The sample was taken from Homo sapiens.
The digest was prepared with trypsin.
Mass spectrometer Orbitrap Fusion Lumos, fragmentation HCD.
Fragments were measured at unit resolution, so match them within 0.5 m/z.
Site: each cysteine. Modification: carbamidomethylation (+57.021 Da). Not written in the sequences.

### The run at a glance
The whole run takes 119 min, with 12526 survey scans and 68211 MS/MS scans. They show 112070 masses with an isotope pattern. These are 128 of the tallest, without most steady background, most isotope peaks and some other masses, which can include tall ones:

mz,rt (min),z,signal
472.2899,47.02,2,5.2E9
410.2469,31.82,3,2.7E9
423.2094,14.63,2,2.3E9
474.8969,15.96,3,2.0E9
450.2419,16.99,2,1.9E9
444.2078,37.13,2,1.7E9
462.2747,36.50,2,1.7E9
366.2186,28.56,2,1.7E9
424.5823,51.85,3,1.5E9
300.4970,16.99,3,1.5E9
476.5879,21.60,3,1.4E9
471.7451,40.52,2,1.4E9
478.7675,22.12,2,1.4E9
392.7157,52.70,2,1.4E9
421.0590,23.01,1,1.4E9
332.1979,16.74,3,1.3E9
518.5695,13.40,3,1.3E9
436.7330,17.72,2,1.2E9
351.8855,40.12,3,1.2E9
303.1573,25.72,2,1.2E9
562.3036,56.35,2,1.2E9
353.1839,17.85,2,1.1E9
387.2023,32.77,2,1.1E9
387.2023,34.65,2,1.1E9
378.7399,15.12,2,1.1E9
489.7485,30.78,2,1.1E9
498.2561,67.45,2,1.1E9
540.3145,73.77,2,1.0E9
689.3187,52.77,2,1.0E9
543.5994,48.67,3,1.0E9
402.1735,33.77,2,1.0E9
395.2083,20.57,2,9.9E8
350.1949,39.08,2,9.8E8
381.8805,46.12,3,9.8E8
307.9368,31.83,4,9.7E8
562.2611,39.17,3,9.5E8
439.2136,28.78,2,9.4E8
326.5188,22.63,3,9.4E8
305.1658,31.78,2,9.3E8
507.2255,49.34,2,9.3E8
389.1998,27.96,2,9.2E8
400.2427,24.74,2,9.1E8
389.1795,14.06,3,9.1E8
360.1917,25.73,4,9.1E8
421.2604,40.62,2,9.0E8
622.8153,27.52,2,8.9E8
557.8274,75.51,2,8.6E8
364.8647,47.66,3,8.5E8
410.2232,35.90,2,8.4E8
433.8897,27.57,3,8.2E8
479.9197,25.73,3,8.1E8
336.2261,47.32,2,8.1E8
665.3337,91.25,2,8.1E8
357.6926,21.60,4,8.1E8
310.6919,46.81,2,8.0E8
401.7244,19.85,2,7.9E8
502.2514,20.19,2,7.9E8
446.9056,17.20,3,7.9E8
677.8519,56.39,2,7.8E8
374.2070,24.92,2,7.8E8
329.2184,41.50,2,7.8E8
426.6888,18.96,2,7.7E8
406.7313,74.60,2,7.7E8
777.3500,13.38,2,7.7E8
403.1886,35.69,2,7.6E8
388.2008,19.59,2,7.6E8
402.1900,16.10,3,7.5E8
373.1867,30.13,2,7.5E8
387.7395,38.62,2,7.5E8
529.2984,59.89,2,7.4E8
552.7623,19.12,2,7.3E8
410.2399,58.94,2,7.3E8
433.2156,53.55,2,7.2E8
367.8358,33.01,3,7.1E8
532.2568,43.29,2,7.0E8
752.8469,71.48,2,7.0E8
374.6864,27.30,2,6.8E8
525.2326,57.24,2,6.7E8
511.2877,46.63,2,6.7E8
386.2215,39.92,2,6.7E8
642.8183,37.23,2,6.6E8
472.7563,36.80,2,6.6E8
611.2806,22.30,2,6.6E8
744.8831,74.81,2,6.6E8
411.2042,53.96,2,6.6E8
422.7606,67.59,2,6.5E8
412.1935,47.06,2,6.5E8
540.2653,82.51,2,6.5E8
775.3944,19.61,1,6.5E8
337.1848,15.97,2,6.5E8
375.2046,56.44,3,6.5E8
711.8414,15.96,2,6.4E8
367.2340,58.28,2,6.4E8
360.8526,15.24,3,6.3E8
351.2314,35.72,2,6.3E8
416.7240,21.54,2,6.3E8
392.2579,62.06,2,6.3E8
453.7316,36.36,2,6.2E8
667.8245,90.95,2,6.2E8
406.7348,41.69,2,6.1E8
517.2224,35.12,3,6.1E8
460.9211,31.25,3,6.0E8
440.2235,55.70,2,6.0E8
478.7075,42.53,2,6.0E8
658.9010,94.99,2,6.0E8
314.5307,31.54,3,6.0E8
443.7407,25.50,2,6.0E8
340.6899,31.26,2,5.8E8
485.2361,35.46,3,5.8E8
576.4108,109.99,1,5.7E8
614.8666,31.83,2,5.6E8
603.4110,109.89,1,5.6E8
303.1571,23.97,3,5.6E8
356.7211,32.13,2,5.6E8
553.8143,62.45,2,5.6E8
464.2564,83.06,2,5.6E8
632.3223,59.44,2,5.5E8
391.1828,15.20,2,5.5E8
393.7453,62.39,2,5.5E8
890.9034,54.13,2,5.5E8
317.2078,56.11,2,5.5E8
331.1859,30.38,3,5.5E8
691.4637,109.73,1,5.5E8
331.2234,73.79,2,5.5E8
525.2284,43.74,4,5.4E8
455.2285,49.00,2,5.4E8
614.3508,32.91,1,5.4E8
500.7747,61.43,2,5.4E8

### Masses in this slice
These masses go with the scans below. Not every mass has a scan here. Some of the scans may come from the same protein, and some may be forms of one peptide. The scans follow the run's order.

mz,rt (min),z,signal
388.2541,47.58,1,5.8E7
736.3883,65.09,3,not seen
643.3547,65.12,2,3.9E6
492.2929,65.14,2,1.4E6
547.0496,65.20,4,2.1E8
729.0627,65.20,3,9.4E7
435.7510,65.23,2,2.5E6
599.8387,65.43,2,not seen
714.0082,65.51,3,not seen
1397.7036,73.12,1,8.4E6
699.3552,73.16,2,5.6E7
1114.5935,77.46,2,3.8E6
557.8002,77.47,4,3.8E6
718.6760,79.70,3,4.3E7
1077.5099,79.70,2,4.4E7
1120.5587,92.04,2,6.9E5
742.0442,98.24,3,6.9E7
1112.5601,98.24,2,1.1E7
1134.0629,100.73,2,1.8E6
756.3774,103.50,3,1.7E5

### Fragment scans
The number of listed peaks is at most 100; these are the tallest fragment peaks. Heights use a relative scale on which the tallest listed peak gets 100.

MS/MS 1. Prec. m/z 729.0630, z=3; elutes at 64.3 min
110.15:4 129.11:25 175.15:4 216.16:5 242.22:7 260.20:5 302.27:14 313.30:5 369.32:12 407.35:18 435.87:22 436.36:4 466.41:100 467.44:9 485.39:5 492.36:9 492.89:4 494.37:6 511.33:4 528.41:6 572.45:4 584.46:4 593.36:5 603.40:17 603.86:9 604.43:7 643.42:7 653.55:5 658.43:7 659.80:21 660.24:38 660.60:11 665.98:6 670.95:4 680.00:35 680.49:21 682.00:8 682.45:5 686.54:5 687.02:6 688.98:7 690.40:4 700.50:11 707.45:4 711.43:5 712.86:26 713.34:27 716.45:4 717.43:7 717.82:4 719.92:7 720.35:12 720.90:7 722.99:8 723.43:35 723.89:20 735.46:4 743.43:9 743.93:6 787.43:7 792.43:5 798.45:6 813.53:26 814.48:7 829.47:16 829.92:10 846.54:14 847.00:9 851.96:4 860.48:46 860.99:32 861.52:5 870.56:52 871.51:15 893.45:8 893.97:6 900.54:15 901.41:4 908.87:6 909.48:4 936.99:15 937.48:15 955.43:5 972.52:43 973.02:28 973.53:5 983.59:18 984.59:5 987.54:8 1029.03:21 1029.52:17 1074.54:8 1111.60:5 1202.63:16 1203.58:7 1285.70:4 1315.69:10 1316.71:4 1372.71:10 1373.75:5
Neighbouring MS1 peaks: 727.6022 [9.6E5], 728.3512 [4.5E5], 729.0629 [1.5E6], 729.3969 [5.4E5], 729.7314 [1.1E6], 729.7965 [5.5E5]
What each peak is:
175.15: y1
369.32: y3
466.41: y4
603.40: y5
302.27: y5++
716.45: y6
813.53: y7
407.35: y7++
870.56: y8
435.87: y8++
983.59: y9
492.36: y9++
1111.60: y10
1285.70: y12
643.42: y12++
743.43: y14++
829.47: y16++
893.45: y17++
936.99: y18++
972.52: y19++
1029.03: y20++
242.22: b2
313.30: b3
528.41: b5
787.43: b8
900.54: b9
987.54: b10
494.37: b10++
1074.54: b11
1202.63: b12
1315.69: b13
658.43: b13++
1372.71: b14
687.02: b14++
735.46: b15++
860.48: b17++
511.33: b5-NH3
682.45: b7-H2O
723.43: prec-H2O+++
110.15: Imm-H
467.44: y4 13C
814.48: y7 13C
871.51: y8 13C
901.41: b9 13C
984.59: y9 13C
1203.58: b12 13C
1316.71: b13 13C
1373.75: b14 13C
Possible sequences:
1. KLASQGDSISSQLGPIHPPPR: confident
Protein: Far upstream element-binding protein 2 (KHSRP, Q92945)

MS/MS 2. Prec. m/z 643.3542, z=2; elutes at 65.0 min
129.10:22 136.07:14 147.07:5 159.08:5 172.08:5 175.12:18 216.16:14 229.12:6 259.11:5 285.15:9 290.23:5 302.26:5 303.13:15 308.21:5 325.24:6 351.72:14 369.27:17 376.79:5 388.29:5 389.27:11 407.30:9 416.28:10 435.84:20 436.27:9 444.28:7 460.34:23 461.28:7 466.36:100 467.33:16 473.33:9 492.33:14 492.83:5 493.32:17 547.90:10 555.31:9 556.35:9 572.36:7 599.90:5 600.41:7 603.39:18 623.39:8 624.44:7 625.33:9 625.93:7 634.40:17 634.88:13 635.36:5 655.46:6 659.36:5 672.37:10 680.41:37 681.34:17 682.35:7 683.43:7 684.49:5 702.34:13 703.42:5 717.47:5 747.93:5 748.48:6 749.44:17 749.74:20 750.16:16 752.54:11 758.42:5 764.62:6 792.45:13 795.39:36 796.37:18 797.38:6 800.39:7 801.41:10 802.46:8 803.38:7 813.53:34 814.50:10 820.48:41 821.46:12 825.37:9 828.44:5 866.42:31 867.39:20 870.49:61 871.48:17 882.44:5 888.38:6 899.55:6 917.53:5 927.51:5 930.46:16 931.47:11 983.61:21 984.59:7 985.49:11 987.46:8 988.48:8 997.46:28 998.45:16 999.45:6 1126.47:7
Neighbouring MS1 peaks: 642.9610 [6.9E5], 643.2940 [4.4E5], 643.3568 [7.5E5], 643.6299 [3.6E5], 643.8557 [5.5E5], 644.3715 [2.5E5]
Compared with scan 1, the neutral mass is about 899.47 Da lighter. Shared peaks include that scan's y4, y5, y7, y7++, y8, y8++, y9 and y9++. Moved by the same mass: that scan's b12 to 303.13 (b3 here), b13 to 416.28 (b4 here), b14 to 473.33 (b5 here).
What each peak is:
369.27: y3
466.36: y4
603.39: y5
813.53: y7
407.30: y7++
870.49: y8
435.84: y8++
983.61: y9
492.33: y9++
599.90: y11++
303.13: b3
416.28: b4
473.33: b5
683.43: b7
820.48: b8
917.53: b9
285.15: b3-H2O
899.55: b9-H2O
997.46: b10-NH3
147.07: a2
388.29: a4
655.46: a7
792.45: a8
175.12: b2 or y1
634.40: prec-H2O++
467.33: y4 13C
814.50: y7 13C
821.46: b8 13C
871.48: y8 13C
984.59: y9 13C
998.45: b10-NH3 13C
Possible sequences:
1. SSQLGPIHPPPR: confident
Protein: Far upstream element-binding protein 2 (KHSRP, Q92945)

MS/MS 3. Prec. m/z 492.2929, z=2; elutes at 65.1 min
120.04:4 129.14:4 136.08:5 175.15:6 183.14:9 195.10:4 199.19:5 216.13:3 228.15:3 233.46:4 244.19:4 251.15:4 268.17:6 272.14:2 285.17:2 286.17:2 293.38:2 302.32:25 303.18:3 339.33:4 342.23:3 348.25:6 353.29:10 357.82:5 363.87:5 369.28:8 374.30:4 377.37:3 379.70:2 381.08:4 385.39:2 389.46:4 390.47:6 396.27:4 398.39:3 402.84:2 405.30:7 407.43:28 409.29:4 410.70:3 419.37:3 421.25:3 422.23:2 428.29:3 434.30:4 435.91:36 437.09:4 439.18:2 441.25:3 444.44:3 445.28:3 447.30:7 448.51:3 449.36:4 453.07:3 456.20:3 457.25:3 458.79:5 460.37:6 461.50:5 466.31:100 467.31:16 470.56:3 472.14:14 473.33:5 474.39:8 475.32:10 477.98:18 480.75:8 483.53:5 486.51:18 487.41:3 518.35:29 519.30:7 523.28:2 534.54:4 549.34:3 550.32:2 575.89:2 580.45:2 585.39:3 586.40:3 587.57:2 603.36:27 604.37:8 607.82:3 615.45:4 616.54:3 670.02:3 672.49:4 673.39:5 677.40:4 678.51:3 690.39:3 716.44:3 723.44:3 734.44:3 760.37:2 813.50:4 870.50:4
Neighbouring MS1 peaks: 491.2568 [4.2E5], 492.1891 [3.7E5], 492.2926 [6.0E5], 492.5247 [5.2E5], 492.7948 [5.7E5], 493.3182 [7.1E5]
Compared with scan 2, the neutral mass is about 302.12 Da lighter. The two peak together, so the shorter may have broken off the longer in the ion source. Shared peaks include scan 2's y3, y4, y5, y7, y7++, y8 and y8++. Shifted by that mass: scan 2's b8 to 518.35 (b5 here), b9 to 615.45 (b6 here).
What each peak is:
175.15: y1
272.14: y2
369.28: y3
466.31: y4
603.36: y5
302.32: y5++
716.44: y6
813.50: y7
407.43: y7++
870.50: y8
435.91: y8++
268.17: b3
518.35: b5
615.45: b6
353.29: a4
467.31: y4 13C
519.30: b5 13C
604.37: y5 13C
Possible sequences:
1. LGPIHPPPR: confident
Protein: Far upstream element-binding protein 2 (KHSRP, Q92945)

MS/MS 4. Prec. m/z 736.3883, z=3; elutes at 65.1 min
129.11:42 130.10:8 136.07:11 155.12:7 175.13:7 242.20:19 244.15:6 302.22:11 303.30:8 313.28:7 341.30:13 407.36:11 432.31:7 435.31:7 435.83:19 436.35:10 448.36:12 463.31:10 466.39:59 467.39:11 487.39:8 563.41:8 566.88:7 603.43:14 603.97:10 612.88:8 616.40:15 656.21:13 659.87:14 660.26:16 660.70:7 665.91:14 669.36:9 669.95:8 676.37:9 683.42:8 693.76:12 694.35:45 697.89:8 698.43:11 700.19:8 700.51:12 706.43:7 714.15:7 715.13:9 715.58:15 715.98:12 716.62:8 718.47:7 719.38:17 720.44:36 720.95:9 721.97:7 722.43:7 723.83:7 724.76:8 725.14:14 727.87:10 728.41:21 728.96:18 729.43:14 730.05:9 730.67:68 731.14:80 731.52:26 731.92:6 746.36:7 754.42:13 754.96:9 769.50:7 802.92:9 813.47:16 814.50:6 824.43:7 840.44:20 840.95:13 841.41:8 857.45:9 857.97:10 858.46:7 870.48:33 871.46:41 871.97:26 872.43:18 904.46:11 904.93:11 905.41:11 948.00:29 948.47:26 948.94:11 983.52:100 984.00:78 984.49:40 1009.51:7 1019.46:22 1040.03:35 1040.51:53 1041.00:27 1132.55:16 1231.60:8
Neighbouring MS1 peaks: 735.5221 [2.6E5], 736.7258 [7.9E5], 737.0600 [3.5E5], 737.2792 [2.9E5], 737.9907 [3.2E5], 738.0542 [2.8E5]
Relative to scan 1, the neutral mass is about 21.98 Da heavier. Shared peaks include scan 1's y1, y4, y5, y5++, y7, y7++, y8 and y8++. Moved by the same mass, divided by the ion's charge: that scan's b10 to 1009.51, b13++ to 669.36, b14++ to 697.89, b15++ to 746.36, b17++ to 871.46.
What each peak is:
175.13: y1
466.39: y4
603.43: y5
302.22: y5++
813.47: y7
407.36: y7++
870.48: y8
435.83: y8++
700.19: y13++
840.44: y16++
904.93: y17++
948.00: y18++
656.21: y19+++
1040.51: y20++
242.20: b2
313.28: b3
722.43: b7
1009.51: b10
612.88: b12++
669.36: b13++
697.89: b14++
746.36: b15++
871.46: b17++
448.36: y4-H2O
802.92: b16++ or y15-H2O++
983.52: y9 or y19++
730.67: prec-H2O+++
467.39: y4 13C
814.50: y7 13C
Possible sequences:
1. KLASQGDSISSQLGPIHPPPR plus a sodium ion in place of a proton (+21.982 Da), site not determined: probable
Protein: Far upstream element-binding protein 2 (KHSRP, Q92945)

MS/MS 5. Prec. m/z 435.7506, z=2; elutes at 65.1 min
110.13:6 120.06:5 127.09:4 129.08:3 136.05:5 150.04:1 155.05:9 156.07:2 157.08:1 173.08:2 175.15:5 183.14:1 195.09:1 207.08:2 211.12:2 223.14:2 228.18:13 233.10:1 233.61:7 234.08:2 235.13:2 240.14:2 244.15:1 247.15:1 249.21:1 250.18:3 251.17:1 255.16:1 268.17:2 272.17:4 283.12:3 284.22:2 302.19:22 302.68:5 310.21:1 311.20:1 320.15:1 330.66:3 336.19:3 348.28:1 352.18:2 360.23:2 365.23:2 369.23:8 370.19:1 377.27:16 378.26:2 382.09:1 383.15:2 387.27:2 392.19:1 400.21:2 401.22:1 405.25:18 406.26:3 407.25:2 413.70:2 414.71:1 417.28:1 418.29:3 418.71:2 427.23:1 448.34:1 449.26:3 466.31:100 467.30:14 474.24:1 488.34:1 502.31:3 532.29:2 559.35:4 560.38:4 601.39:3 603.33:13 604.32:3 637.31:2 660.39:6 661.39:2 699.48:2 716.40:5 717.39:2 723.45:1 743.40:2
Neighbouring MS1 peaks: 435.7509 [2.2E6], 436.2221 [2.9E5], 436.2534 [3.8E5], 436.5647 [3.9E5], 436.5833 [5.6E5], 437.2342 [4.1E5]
Against scan 3, the neutral mass is about 113.08 Da lighter. The peaks in common include scan 3's y1, y2, y3, y4, y5, y5++ and y6. Shifted by that mass: that scan's b3 to 155.05 (b2 here), b5 to 405.25 (b4 here), b6 to 502.31 (b5 here).
What each peak is:
175.15: y1
272.17: y2
369.23: y3
466.31: y4
233.61: y4++
603.33: y5
302.19: y5++
716.40: y6
155.05: b2
268.17: b3
405.25: b4
502.31: b5
449.26: y4-NH3
250.18: b3-H2O
127.09: a2
240.14: a3
377.27: a4
110.13: Imm-H
370.19: y3 13C
406.26: b4 13C
467.30: y4 13C
604.32: y5 13C
717.39: y6 13C
Possible sequences:
1. GPIHPPPR: confident
Protein: Far upstream element-binding protein 2 (KHSRP, Q92945)

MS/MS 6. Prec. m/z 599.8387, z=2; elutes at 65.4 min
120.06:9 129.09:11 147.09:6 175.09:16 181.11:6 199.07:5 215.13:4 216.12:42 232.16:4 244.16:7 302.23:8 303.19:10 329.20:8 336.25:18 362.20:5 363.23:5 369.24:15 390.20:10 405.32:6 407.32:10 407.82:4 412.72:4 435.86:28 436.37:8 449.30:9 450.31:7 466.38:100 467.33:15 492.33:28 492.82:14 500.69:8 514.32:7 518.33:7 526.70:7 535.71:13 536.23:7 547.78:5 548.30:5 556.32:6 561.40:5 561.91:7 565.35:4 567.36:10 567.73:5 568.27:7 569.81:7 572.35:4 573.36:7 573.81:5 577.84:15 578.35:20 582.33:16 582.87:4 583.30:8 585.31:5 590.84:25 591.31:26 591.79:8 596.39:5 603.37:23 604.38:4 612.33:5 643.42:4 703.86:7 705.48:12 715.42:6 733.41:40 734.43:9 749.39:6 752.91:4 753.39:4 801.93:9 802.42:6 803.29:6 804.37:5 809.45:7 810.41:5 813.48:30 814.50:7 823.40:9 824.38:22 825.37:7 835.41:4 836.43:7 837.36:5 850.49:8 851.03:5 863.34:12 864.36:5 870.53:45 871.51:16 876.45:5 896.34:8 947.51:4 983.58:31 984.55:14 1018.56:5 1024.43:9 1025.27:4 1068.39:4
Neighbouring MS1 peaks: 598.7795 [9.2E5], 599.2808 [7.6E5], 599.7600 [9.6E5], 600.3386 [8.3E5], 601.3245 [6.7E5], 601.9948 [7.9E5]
Relative to scan 2, this peptide measures about 87.03 Da lighter. The peaks in common include scan 2's y4, y5, y7, y8, y8++, y9 and y9++. Moved by the same mass: that scan's b3 to 216.12 (b2 here), b4 to 329.20 (b3 here), b7 to 596.39 (b6 here), b8 to 733.41 (b7 here).
What each peak is:
175.09: y1
466.38: y4
603.37: y5
302.23: y5++
813.48: y7
870.53: y8
435.86: y8++
983.58: y9
492.33: y9++
216.12: b2
329.20: b3
596.39: b6
733.41: b7
1024.43: b10
449.30: y4-NH3
585.31: y5-H2O
199.07: b2-NH3
578.35: b6-H2O
715.42: b7-H2O
802.42: a8
369.24: y3 or b4-NH3
590.84: prec-H2O++
467.33: y4 13C
604.38: y5 13C
734.43: b7 13C
814.50: y7 13C
871.51: y8 13C
984.55: y9 13C
1025.27: b10 13C
Possible sequences:
1. SQLGPIHPPPR: confident
Protein: Far upstream element-binding protein 2 (KHSRP, Q92945)

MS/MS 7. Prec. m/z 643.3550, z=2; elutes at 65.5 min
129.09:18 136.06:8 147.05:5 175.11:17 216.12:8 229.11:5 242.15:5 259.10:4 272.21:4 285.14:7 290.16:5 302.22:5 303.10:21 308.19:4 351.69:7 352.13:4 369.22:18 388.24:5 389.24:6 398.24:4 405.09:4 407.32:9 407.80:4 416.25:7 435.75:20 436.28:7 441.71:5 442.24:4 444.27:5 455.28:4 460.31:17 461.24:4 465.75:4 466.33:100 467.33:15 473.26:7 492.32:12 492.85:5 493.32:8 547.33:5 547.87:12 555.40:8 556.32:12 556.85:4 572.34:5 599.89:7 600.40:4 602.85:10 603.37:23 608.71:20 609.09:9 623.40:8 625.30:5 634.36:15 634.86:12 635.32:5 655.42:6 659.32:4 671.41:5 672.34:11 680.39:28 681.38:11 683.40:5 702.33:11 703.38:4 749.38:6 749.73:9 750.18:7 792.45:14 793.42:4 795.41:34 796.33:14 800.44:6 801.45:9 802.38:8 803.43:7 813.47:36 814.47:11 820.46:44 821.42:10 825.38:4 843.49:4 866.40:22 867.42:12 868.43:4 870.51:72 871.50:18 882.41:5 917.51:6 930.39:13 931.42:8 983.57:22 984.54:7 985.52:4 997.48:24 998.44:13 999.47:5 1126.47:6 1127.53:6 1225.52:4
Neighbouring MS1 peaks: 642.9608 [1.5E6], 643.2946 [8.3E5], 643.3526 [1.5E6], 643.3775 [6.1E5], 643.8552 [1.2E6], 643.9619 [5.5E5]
Same precursor as scan 2. Shared peaks include that scan's y5, y7, y7++, y8, y8++, y9, y9++ and y11++.
What each peak is:
272.21: y2
369.22: y3
466.33: y4
603.37: y5
813.47: y7
407.32: y7++
870.51: y8
435.75: y8++
983.57: y9
492.32: y9++
599.89: y11++
303.10: b3
416.25: b4
473.26: b5
683.40: b7
820.46: b8
917.51: b9
352.13: y3-NH3
285.14: b3-H2O
398.24: b4-H2O
455.28: b5-H2O
997.48: b10-NH3
147.05: a2
388.24: a4
655.42: a7
792.45: a8
175.11: b2 or y1
556.32: y10++ or b11++
634.36: prec-H2O++
467.33: y4 13C
814.47: y7 13C
821.42: b8 13C
871.50: y8 13C
984.54: y9 13C
998.44: b10-NH3 13C
Possible sequences:
1. SSQLGPIHPPPR: confident
Protein: Far upstream element-binding protein 2 (KHSRP, Q92945)

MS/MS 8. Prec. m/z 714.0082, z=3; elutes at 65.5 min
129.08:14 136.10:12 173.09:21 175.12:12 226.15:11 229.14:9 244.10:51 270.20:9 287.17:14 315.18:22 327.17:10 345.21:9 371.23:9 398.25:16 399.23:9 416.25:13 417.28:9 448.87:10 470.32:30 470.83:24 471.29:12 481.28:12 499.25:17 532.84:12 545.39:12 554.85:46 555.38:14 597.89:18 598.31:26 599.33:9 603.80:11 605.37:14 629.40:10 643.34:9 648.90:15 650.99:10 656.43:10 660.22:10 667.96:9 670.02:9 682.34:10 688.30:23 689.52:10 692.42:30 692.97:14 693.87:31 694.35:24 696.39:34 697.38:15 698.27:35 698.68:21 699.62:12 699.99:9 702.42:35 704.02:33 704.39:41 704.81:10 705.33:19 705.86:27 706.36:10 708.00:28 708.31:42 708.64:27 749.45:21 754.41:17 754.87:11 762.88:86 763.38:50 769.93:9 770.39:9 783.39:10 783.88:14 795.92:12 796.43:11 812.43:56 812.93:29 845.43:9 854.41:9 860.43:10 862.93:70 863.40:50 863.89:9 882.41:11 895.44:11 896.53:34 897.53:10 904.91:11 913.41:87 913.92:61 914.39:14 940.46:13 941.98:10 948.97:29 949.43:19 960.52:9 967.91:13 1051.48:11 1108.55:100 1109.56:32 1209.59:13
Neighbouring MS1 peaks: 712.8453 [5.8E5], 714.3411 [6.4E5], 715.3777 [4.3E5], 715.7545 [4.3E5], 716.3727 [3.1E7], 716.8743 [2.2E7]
What each peak is:
175.12: y1
545.39: y5
692.42: y6
749.45: y7
896.53: y8
1108.55: y10
554.85: y10++
1209.59: y11
605.37: y11++
648.90: y12++
705.86: y13++
762.88: y14++
812.43: y15++
862.93: y16++
913.41: y17++
948.97: y18++
173.09: b2
244.10: b3
315.18: b4
416.25: b5
696.39: b14++
470.32: y4-H2O
226.15: b3-H2O
499.25: b6-H2O
598.31: b7-H2O
708.31: prec-H2O+++
599.33: b7-H2O 13C
897.53: y8 13C
1109.56: y10 13C
Possible sequences:
1. GDAATTVNNSTPDFGFGGQKR: confident
Protein: Far upstream element-binding protein 2 (KHSRP, Q92945)

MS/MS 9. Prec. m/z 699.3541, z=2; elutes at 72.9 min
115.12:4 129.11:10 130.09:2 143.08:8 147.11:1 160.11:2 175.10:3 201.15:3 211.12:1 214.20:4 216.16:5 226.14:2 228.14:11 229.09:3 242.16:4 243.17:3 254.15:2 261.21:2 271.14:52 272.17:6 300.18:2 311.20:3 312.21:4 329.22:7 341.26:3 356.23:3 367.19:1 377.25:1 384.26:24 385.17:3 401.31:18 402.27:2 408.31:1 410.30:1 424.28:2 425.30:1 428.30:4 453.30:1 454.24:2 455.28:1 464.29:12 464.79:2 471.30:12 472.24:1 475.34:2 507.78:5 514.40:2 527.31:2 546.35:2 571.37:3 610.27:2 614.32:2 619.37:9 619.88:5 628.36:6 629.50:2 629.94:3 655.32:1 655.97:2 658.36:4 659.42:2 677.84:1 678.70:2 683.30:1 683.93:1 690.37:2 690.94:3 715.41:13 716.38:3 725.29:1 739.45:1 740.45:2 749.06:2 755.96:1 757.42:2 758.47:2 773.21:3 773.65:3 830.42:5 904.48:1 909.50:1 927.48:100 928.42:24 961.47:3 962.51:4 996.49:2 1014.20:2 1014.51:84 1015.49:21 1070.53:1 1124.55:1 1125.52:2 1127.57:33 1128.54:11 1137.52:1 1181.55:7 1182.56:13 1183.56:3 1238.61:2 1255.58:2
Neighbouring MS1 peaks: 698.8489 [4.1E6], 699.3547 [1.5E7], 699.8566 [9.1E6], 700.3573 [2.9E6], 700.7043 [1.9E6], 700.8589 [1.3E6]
What each peak is:
175.10: y1
401.31: y3
571.37: y5
715.41: y7
830.42: y8
927.48: y9
464.29: y9++
1014.51: y10
507.78: y10++
1127.57: y11
143.08: b1
271.14: b2
384.26: b3
471.30: b4
996.49: y10-H2O
619.37: y12-H2O++
454.24: b4-NH3
115.12: a1
356.23: a3
690.37: prec-H2O++
385.17: b3 13C
402.27: y3 13C
472.24: b4 13C
716.38: y7 13C
928.42: y9 13C
1015.49: y10 13C
1128.54: y11 13C
Possible sequences:
1. [Carbamyl]-VQISPDSGGLPER: probable
Protein: Far upstream element-binding protein 2 (KHSRP, Q92945)

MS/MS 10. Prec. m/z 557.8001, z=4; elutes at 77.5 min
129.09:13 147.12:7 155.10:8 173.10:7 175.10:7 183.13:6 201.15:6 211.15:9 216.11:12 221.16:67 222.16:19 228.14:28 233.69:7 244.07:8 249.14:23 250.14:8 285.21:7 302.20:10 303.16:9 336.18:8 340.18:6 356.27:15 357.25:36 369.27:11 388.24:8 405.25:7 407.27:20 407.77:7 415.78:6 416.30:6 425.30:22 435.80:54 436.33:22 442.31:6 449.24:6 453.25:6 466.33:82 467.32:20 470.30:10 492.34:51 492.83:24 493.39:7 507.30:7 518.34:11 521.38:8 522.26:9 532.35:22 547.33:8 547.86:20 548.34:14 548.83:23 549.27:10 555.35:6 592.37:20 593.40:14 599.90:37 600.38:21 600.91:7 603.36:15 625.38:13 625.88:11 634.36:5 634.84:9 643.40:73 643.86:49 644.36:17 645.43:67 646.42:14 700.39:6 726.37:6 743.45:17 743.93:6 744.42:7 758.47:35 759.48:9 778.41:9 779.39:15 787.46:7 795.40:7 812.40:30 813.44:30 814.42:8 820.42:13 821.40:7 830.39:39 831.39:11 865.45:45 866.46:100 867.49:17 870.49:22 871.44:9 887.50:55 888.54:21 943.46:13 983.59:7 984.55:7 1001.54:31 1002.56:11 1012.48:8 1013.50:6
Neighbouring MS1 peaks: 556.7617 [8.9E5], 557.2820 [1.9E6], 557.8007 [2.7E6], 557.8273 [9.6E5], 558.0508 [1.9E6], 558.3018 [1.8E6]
What each peak is:
175.10: y1
369.27: y3
466.33: y4
233.69: y4++
603.36: y5
302.20: y5++
870.49: y8
435.80: y8++
983.59: y9
492.34: y9++
599.90: y11++
643.40: y12++
285.21: b2
356.27: b3
830.39: b8
415.78: b8++
943.46: b9
449.24: y4-NH3
795.40: y7-H2O
425.30: b4-H2O
726.37: b7-NH3
812.40: b8-H2O
1012.48: b10-H2O
743.45: b7 or y14++
813.44: y7 or b16++
467.32: y4 13C
831.39: b8 13C
871.44: y8 13C
Possible sequences:
1. [Carbamyl]-KLASQGDSISSQLGPIHPPPR: possible
Protein: Far upstream element-binding protein 2 (KHSRP, Q92945), if the peptide is right

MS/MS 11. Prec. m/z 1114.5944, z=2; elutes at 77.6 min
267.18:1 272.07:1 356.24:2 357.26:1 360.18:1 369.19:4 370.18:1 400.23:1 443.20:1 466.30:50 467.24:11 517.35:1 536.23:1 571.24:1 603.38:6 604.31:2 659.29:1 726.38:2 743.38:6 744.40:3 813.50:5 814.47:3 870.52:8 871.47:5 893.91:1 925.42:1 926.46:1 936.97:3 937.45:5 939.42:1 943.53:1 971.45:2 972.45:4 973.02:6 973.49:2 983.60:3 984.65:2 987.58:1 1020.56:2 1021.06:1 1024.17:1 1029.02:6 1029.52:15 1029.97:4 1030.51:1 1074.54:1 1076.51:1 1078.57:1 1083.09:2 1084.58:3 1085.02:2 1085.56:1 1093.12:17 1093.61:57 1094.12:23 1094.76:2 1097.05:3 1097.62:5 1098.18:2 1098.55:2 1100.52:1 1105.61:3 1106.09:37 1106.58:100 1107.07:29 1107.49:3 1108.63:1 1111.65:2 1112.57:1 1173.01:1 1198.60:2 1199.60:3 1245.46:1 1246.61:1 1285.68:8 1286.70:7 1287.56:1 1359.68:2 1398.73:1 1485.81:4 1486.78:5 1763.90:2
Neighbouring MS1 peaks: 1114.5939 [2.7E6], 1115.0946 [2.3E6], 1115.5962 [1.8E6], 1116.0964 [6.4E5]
Compared with scan 1, the neutral mass is about 43.01 Da heavier. Shared peaks include scan 1's y5, y7, y8, y9, y12, y18++, y19++ and y20++. Moved by the same mass: scan 1's b3 to 356.24.
What each peak is:
369.19: y3
466.30: y4
603.38: y5
813.50: y7
870.52: y8
983.60: y9
1198.60: y11
1285.68: y12
1485.81: y14
937.45: y18++
972.45: y19++
1029.52: y20++
356.24: b3
743.38: b7
1093.61: y10-H2O
1106.09: prec-H2O++
370.18: y3 13C
467.24: y4 13C
604.31: y5 13C
744.40: b7 13C
814.47: y7 13C
871.47: y8 13C
1286.70: y12 13C
Possible sequences:
1. [Carbamyl]-KLASQGDSISSQLGPIHPPPR: likely
2. K[Carbamyl]LASQGDSISSQLGPIHPPPR: unlikely
Protein: Far upstream element-binding protein 2 (KHSRP, Q92945)

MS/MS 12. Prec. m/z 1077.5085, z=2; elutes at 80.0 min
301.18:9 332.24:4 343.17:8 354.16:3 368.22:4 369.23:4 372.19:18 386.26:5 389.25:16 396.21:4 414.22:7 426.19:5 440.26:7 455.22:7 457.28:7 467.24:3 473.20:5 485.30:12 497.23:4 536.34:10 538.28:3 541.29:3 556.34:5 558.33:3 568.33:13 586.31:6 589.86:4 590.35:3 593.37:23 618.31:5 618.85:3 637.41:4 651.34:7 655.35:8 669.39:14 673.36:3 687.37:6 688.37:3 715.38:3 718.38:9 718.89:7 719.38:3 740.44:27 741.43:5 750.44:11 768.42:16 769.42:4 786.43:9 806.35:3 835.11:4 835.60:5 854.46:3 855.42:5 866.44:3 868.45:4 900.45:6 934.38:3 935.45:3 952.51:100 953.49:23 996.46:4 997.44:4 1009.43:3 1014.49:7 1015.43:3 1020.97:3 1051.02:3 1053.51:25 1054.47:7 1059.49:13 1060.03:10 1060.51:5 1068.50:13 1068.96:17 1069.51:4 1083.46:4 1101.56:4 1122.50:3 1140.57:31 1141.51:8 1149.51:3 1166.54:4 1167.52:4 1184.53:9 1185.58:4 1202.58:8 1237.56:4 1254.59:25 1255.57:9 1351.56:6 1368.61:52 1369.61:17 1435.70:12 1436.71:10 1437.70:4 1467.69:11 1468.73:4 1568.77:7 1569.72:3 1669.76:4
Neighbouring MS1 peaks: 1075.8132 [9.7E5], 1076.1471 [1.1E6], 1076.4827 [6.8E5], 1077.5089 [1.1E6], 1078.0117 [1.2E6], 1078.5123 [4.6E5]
What each peak is:
332.24: y3
389.25: y4
536.34: y5
593.37: y6
740.44: y7
855.42: y8
952.51: y9
1053.51: y10
1140.57: y11
1254.59: y12
1368.61: y13
1467.69: y14
1568.77: y15
1669.76: y16
1020.97: y21++
343.17: b4
414.22: b5
485.30: b6
586.31: b7
687.37: b8
786.43: b9
900.45: b10
1014.49: b11
1101.56: b12
1202.58: b13
372.19: y4-NH3
934.38: y9-H2O
1122.50: y11-H2O
1237.56: y12-NH3
1351.56: y13-NH3
396.21: b5-H2O
467.24: b6-H2O
568.33: b7-H2O
669.39: b8-H2O
768.42: b9-H2O
996.46: b11-H2O
1083.46: b12-H2O
1184.53: b13-H2O
386.26: a5
457.28: a6
558.33: a7
1068.50: prec-H2O++
688.37: b8 13C
741.43: y7 13C
953.49: y9 13C
1015.43: b11 13C
1054.47: y10 13C
1141.51: y11 13C
1255.57: y12 13C
1369.61: y13 13C
1468.73: y14 13C
1569.72: y15 13C
Possible sequences:
1. IGGDAATTVNNSTPDFGFGGQK: confident
Protein: Far upstream element-binding protein 2 (KHSRP, Q92945)

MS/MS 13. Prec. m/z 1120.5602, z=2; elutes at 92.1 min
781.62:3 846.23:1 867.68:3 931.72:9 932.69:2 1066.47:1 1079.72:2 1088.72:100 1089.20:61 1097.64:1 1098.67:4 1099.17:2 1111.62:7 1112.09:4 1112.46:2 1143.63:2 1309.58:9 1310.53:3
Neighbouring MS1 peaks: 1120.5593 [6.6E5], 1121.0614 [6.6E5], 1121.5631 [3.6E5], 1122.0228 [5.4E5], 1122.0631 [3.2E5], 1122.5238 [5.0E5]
What each peak is:
931.72: y9
1143.63: y11
781.62: y14++
1097.64: b9
1309.58: b11
1079.72: b9-H2O
1111.62: prec-H2O++
932.69: y9 13C
1310.53: b11 13C
Possible sequences:
1. TSMTEEYRVPDGM[Oxidation]VGLIIGR: possible
Protein: Far upstream element-binding protein 2 (KHSRP, Q92945), if the peptide is right

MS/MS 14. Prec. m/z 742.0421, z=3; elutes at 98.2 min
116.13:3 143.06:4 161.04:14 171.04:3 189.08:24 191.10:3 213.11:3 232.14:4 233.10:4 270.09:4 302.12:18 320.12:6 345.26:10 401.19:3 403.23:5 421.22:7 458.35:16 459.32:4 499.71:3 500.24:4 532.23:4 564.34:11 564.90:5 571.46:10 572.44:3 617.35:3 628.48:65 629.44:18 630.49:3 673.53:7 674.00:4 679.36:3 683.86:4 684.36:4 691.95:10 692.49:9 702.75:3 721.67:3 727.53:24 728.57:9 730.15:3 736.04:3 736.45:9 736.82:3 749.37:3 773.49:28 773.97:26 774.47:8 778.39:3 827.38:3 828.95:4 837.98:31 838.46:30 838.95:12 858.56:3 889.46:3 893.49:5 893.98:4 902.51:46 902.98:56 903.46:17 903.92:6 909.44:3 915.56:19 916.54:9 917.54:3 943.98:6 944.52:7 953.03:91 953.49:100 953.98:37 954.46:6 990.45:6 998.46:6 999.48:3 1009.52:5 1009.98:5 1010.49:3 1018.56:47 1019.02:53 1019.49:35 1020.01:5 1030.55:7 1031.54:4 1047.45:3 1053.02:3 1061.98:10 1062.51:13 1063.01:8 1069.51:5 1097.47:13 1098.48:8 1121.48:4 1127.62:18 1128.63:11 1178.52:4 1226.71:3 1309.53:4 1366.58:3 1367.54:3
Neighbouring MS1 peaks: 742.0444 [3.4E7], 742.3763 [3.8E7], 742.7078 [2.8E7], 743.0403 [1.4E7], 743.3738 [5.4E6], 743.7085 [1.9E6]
What each peak is:
232.14: y2
345.26: y3
458.35: y4
571.46: y5
628.48: y6
727.53: y7
858.56: y8
915.56: y9
1030.55: y10
1127.62: y11
564.34: y11++
1226.71: y12
691.95: y13++
773.49: y14++
837.98: y15++
902.51: y16++
953.49: y17++
1019.02: y18++
1062.51: y19++
189.08: b2
320.12: b3
421.22: b4
679.36: b6
998.46: b8
499.71: b8++
1097.47: b9
1309.53: b11
1366.58: b12
683.86: b12++
749.37: b13++
827.38: b15++
302.12: b3-H2O
403.23: b4-H2O
532.23: b5-H2O
161.04: a2 or b3++
736.45: prec-H2O+++
459.32: y4 13C
572.44: y5 13C
629.44: y6 13C
728.57: y7 13C
916.54: y9 13C
999.48: b8 13C
1031.54: y10 13C
1098.48: b9 13C
1128.63: y11 13C
1367.54: b12 13C
Possible sequences:
1. TSMTEEYRVPDGMVGLIIGR: confident
Protein: Far upstream element-binding protein 2 (KHSRP, Q92945)

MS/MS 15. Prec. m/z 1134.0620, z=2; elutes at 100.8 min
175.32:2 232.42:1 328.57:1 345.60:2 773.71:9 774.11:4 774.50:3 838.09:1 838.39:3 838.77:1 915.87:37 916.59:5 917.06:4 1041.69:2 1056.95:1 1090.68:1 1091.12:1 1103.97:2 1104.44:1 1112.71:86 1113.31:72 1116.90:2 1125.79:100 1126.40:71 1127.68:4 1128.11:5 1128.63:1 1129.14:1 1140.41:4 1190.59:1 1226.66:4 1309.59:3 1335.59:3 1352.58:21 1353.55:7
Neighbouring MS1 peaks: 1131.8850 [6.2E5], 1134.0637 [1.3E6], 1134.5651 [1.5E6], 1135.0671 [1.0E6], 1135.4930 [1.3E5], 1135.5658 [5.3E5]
What each peak is:
175.32: y1
915.87: y9
1127.68: y11
1226.66: y12
773.71: y14++
838.39: y15++
1041.69: b8
1352.58: b11
1335.59: b11-NH3
1112.71: a9
1353.55: b11 13C
Possible sequences:
1. [Carbamyl]-TSMTEEYRVPDGMVGLIIGR: unlikely
Protein: Far upstream element-binding protein 2 (KHSRP, Q92945), if the peptide is right

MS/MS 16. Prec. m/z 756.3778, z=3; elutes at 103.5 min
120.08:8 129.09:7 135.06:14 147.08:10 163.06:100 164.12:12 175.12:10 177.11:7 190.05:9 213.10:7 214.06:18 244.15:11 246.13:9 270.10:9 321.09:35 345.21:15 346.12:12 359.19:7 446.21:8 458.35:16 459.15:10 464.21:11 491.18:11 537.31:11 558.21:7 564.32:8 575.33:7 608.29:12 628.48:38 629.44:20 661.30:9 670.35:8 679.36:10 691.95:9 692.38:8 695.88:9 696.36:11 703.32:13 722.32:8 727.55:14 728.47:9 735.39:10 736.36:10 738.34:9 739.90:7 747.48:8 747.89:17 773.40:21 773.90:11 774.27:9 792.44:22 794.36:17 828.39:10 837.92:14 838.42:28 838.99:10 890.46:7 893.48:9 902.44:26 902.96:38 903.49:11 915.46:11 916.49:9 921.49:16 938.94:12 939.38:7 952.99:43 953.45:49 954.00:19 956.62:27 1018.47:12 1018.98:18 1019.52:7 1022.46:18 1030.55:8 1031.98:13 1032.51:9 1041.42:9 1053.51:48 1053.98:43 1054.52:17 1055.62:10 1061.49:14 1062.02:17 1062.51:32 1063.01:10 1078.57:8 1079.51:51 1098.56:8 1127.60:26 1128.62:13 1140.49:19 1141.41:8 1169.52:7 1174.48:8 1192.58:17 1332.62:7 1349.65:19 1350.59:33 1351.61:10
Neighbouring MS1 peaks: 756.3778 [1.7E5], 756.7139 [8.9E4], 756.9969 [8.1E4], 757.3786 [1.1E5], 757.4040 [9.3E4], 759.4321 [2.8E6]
Compared with scan 14, the neutral mass is about 43.01 Da heavier. Recurring here: that scan's y11, y11++, y13++, y14++, y15++, y16++, y17++ and y19++. Shifted by that mass: scan 14's b4 to 464.21, b6 to 722.32, b8 to 1041.42, b9 to 1140.49.
What each peak is:
175.12: y1
345.21: y3
458.35: y4
628.48: y6
727.55: y7
915.46: y9
1030.55: y10
1127.60: y11
564.32: y11++
691.95: y13++
773.40: y14++
838.42: y15++
902.96: y16++
953.45: y17++
1062.51: y19++
464.21: b4
722.32: b6
1041.42: b8
1140.49: b9
446.21: b4-H2O
575.33: b5-H2O
214.06: b2-H2O or y2-H2O
1018.47: y18++ or b18++
629.44: y6 13C
1128.62: y11 13C
1141.41: b9 13C
Possible sequences:
1. [Carbamyl]-TSMTEEYRVPDGMVGLIIGR: likely
Protein: Far upstream element-binding protein 2 (KHSRP, Q92945), if the peptide is right

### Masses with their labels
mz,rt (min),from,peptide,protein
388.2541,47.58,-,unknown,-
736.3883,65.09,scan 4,KLASQGDSISSQLGPIHPPPR with a sodium ion in place of a proton (+21.982 Da); the site is not settled,KHSRP
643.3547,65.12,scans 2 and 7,SSQLGPIHPPPR,KHSRP
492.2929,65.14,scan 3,LGPIHPPPR,KHSRP
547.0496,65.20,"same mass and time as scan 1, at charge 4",KLASQGDSISSQLGPIHPPPR,KHSRP
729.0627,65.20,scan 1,KLASQGDSISSQLGPIHPPPR,KHSRP
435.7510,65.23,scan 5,GPIHPPPR,KHSRP
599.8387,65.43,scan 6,SQLGPIHPPPR,KHSRP
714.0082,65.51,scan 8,GDAATTVNNSTPDFGFGGQKR,KHSRP
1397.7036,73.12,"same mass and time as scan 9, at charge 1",[Carbamyl]-VQISPDSGGLPER,KHSRP
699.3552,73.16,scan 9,[Carbamyl]-VQISPDSGGLPER,KHSRP
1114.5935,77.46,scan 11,[Carbamyl]-KLASQGDSISSQLGPIHPPPR (site uncertain),KHSRP
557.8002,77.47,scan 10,[Carbamyl]-KLASQGDSISSQLGPIHPPPR (only a guess),"KHSRP, if the peptide is right"
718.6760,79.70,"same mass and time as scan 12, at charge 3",IGGDAATTVNNSTPDFGFGGQK,KHSRP
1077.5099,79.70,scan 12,IGGDAATTVNNSTPDFGFGGQK,KHSRP
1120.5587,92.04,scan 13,TSMTEEYRVPDGM[Oxidation]VGLIIGR (uncertain),"KHSRP, if the peptide is right"
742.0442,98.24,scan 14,TSMTEEYRVPDGMVGLIIGR,KHSRP
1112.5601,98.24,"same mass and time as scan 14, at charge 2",TSMTEEYRVPDGMVGLIIGR,KHSRP
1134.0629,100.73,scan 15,[Carbamyl]-TSMTEEYRVPDGMVGLIIGR (only a guess),"KHSRP, if the peptide is right"
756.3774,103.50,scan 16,[Carbamyl]-TSMTEEYRVPDGMVGLIIGR (uncertain),"KHSRP, if the peptide is right"

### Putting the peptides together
- Scans 1, 2, 3, 4, 5, 6, 7, 8, 9, 11, 12 and 14: 9 peptides of Far upstream element-binding protein 2 (KHSRP, Q92945). These scans cover residues 88-110, 122-162 and 178-190 of its 711 residues. Scans 10, 13, 15 and 16 may belong here too.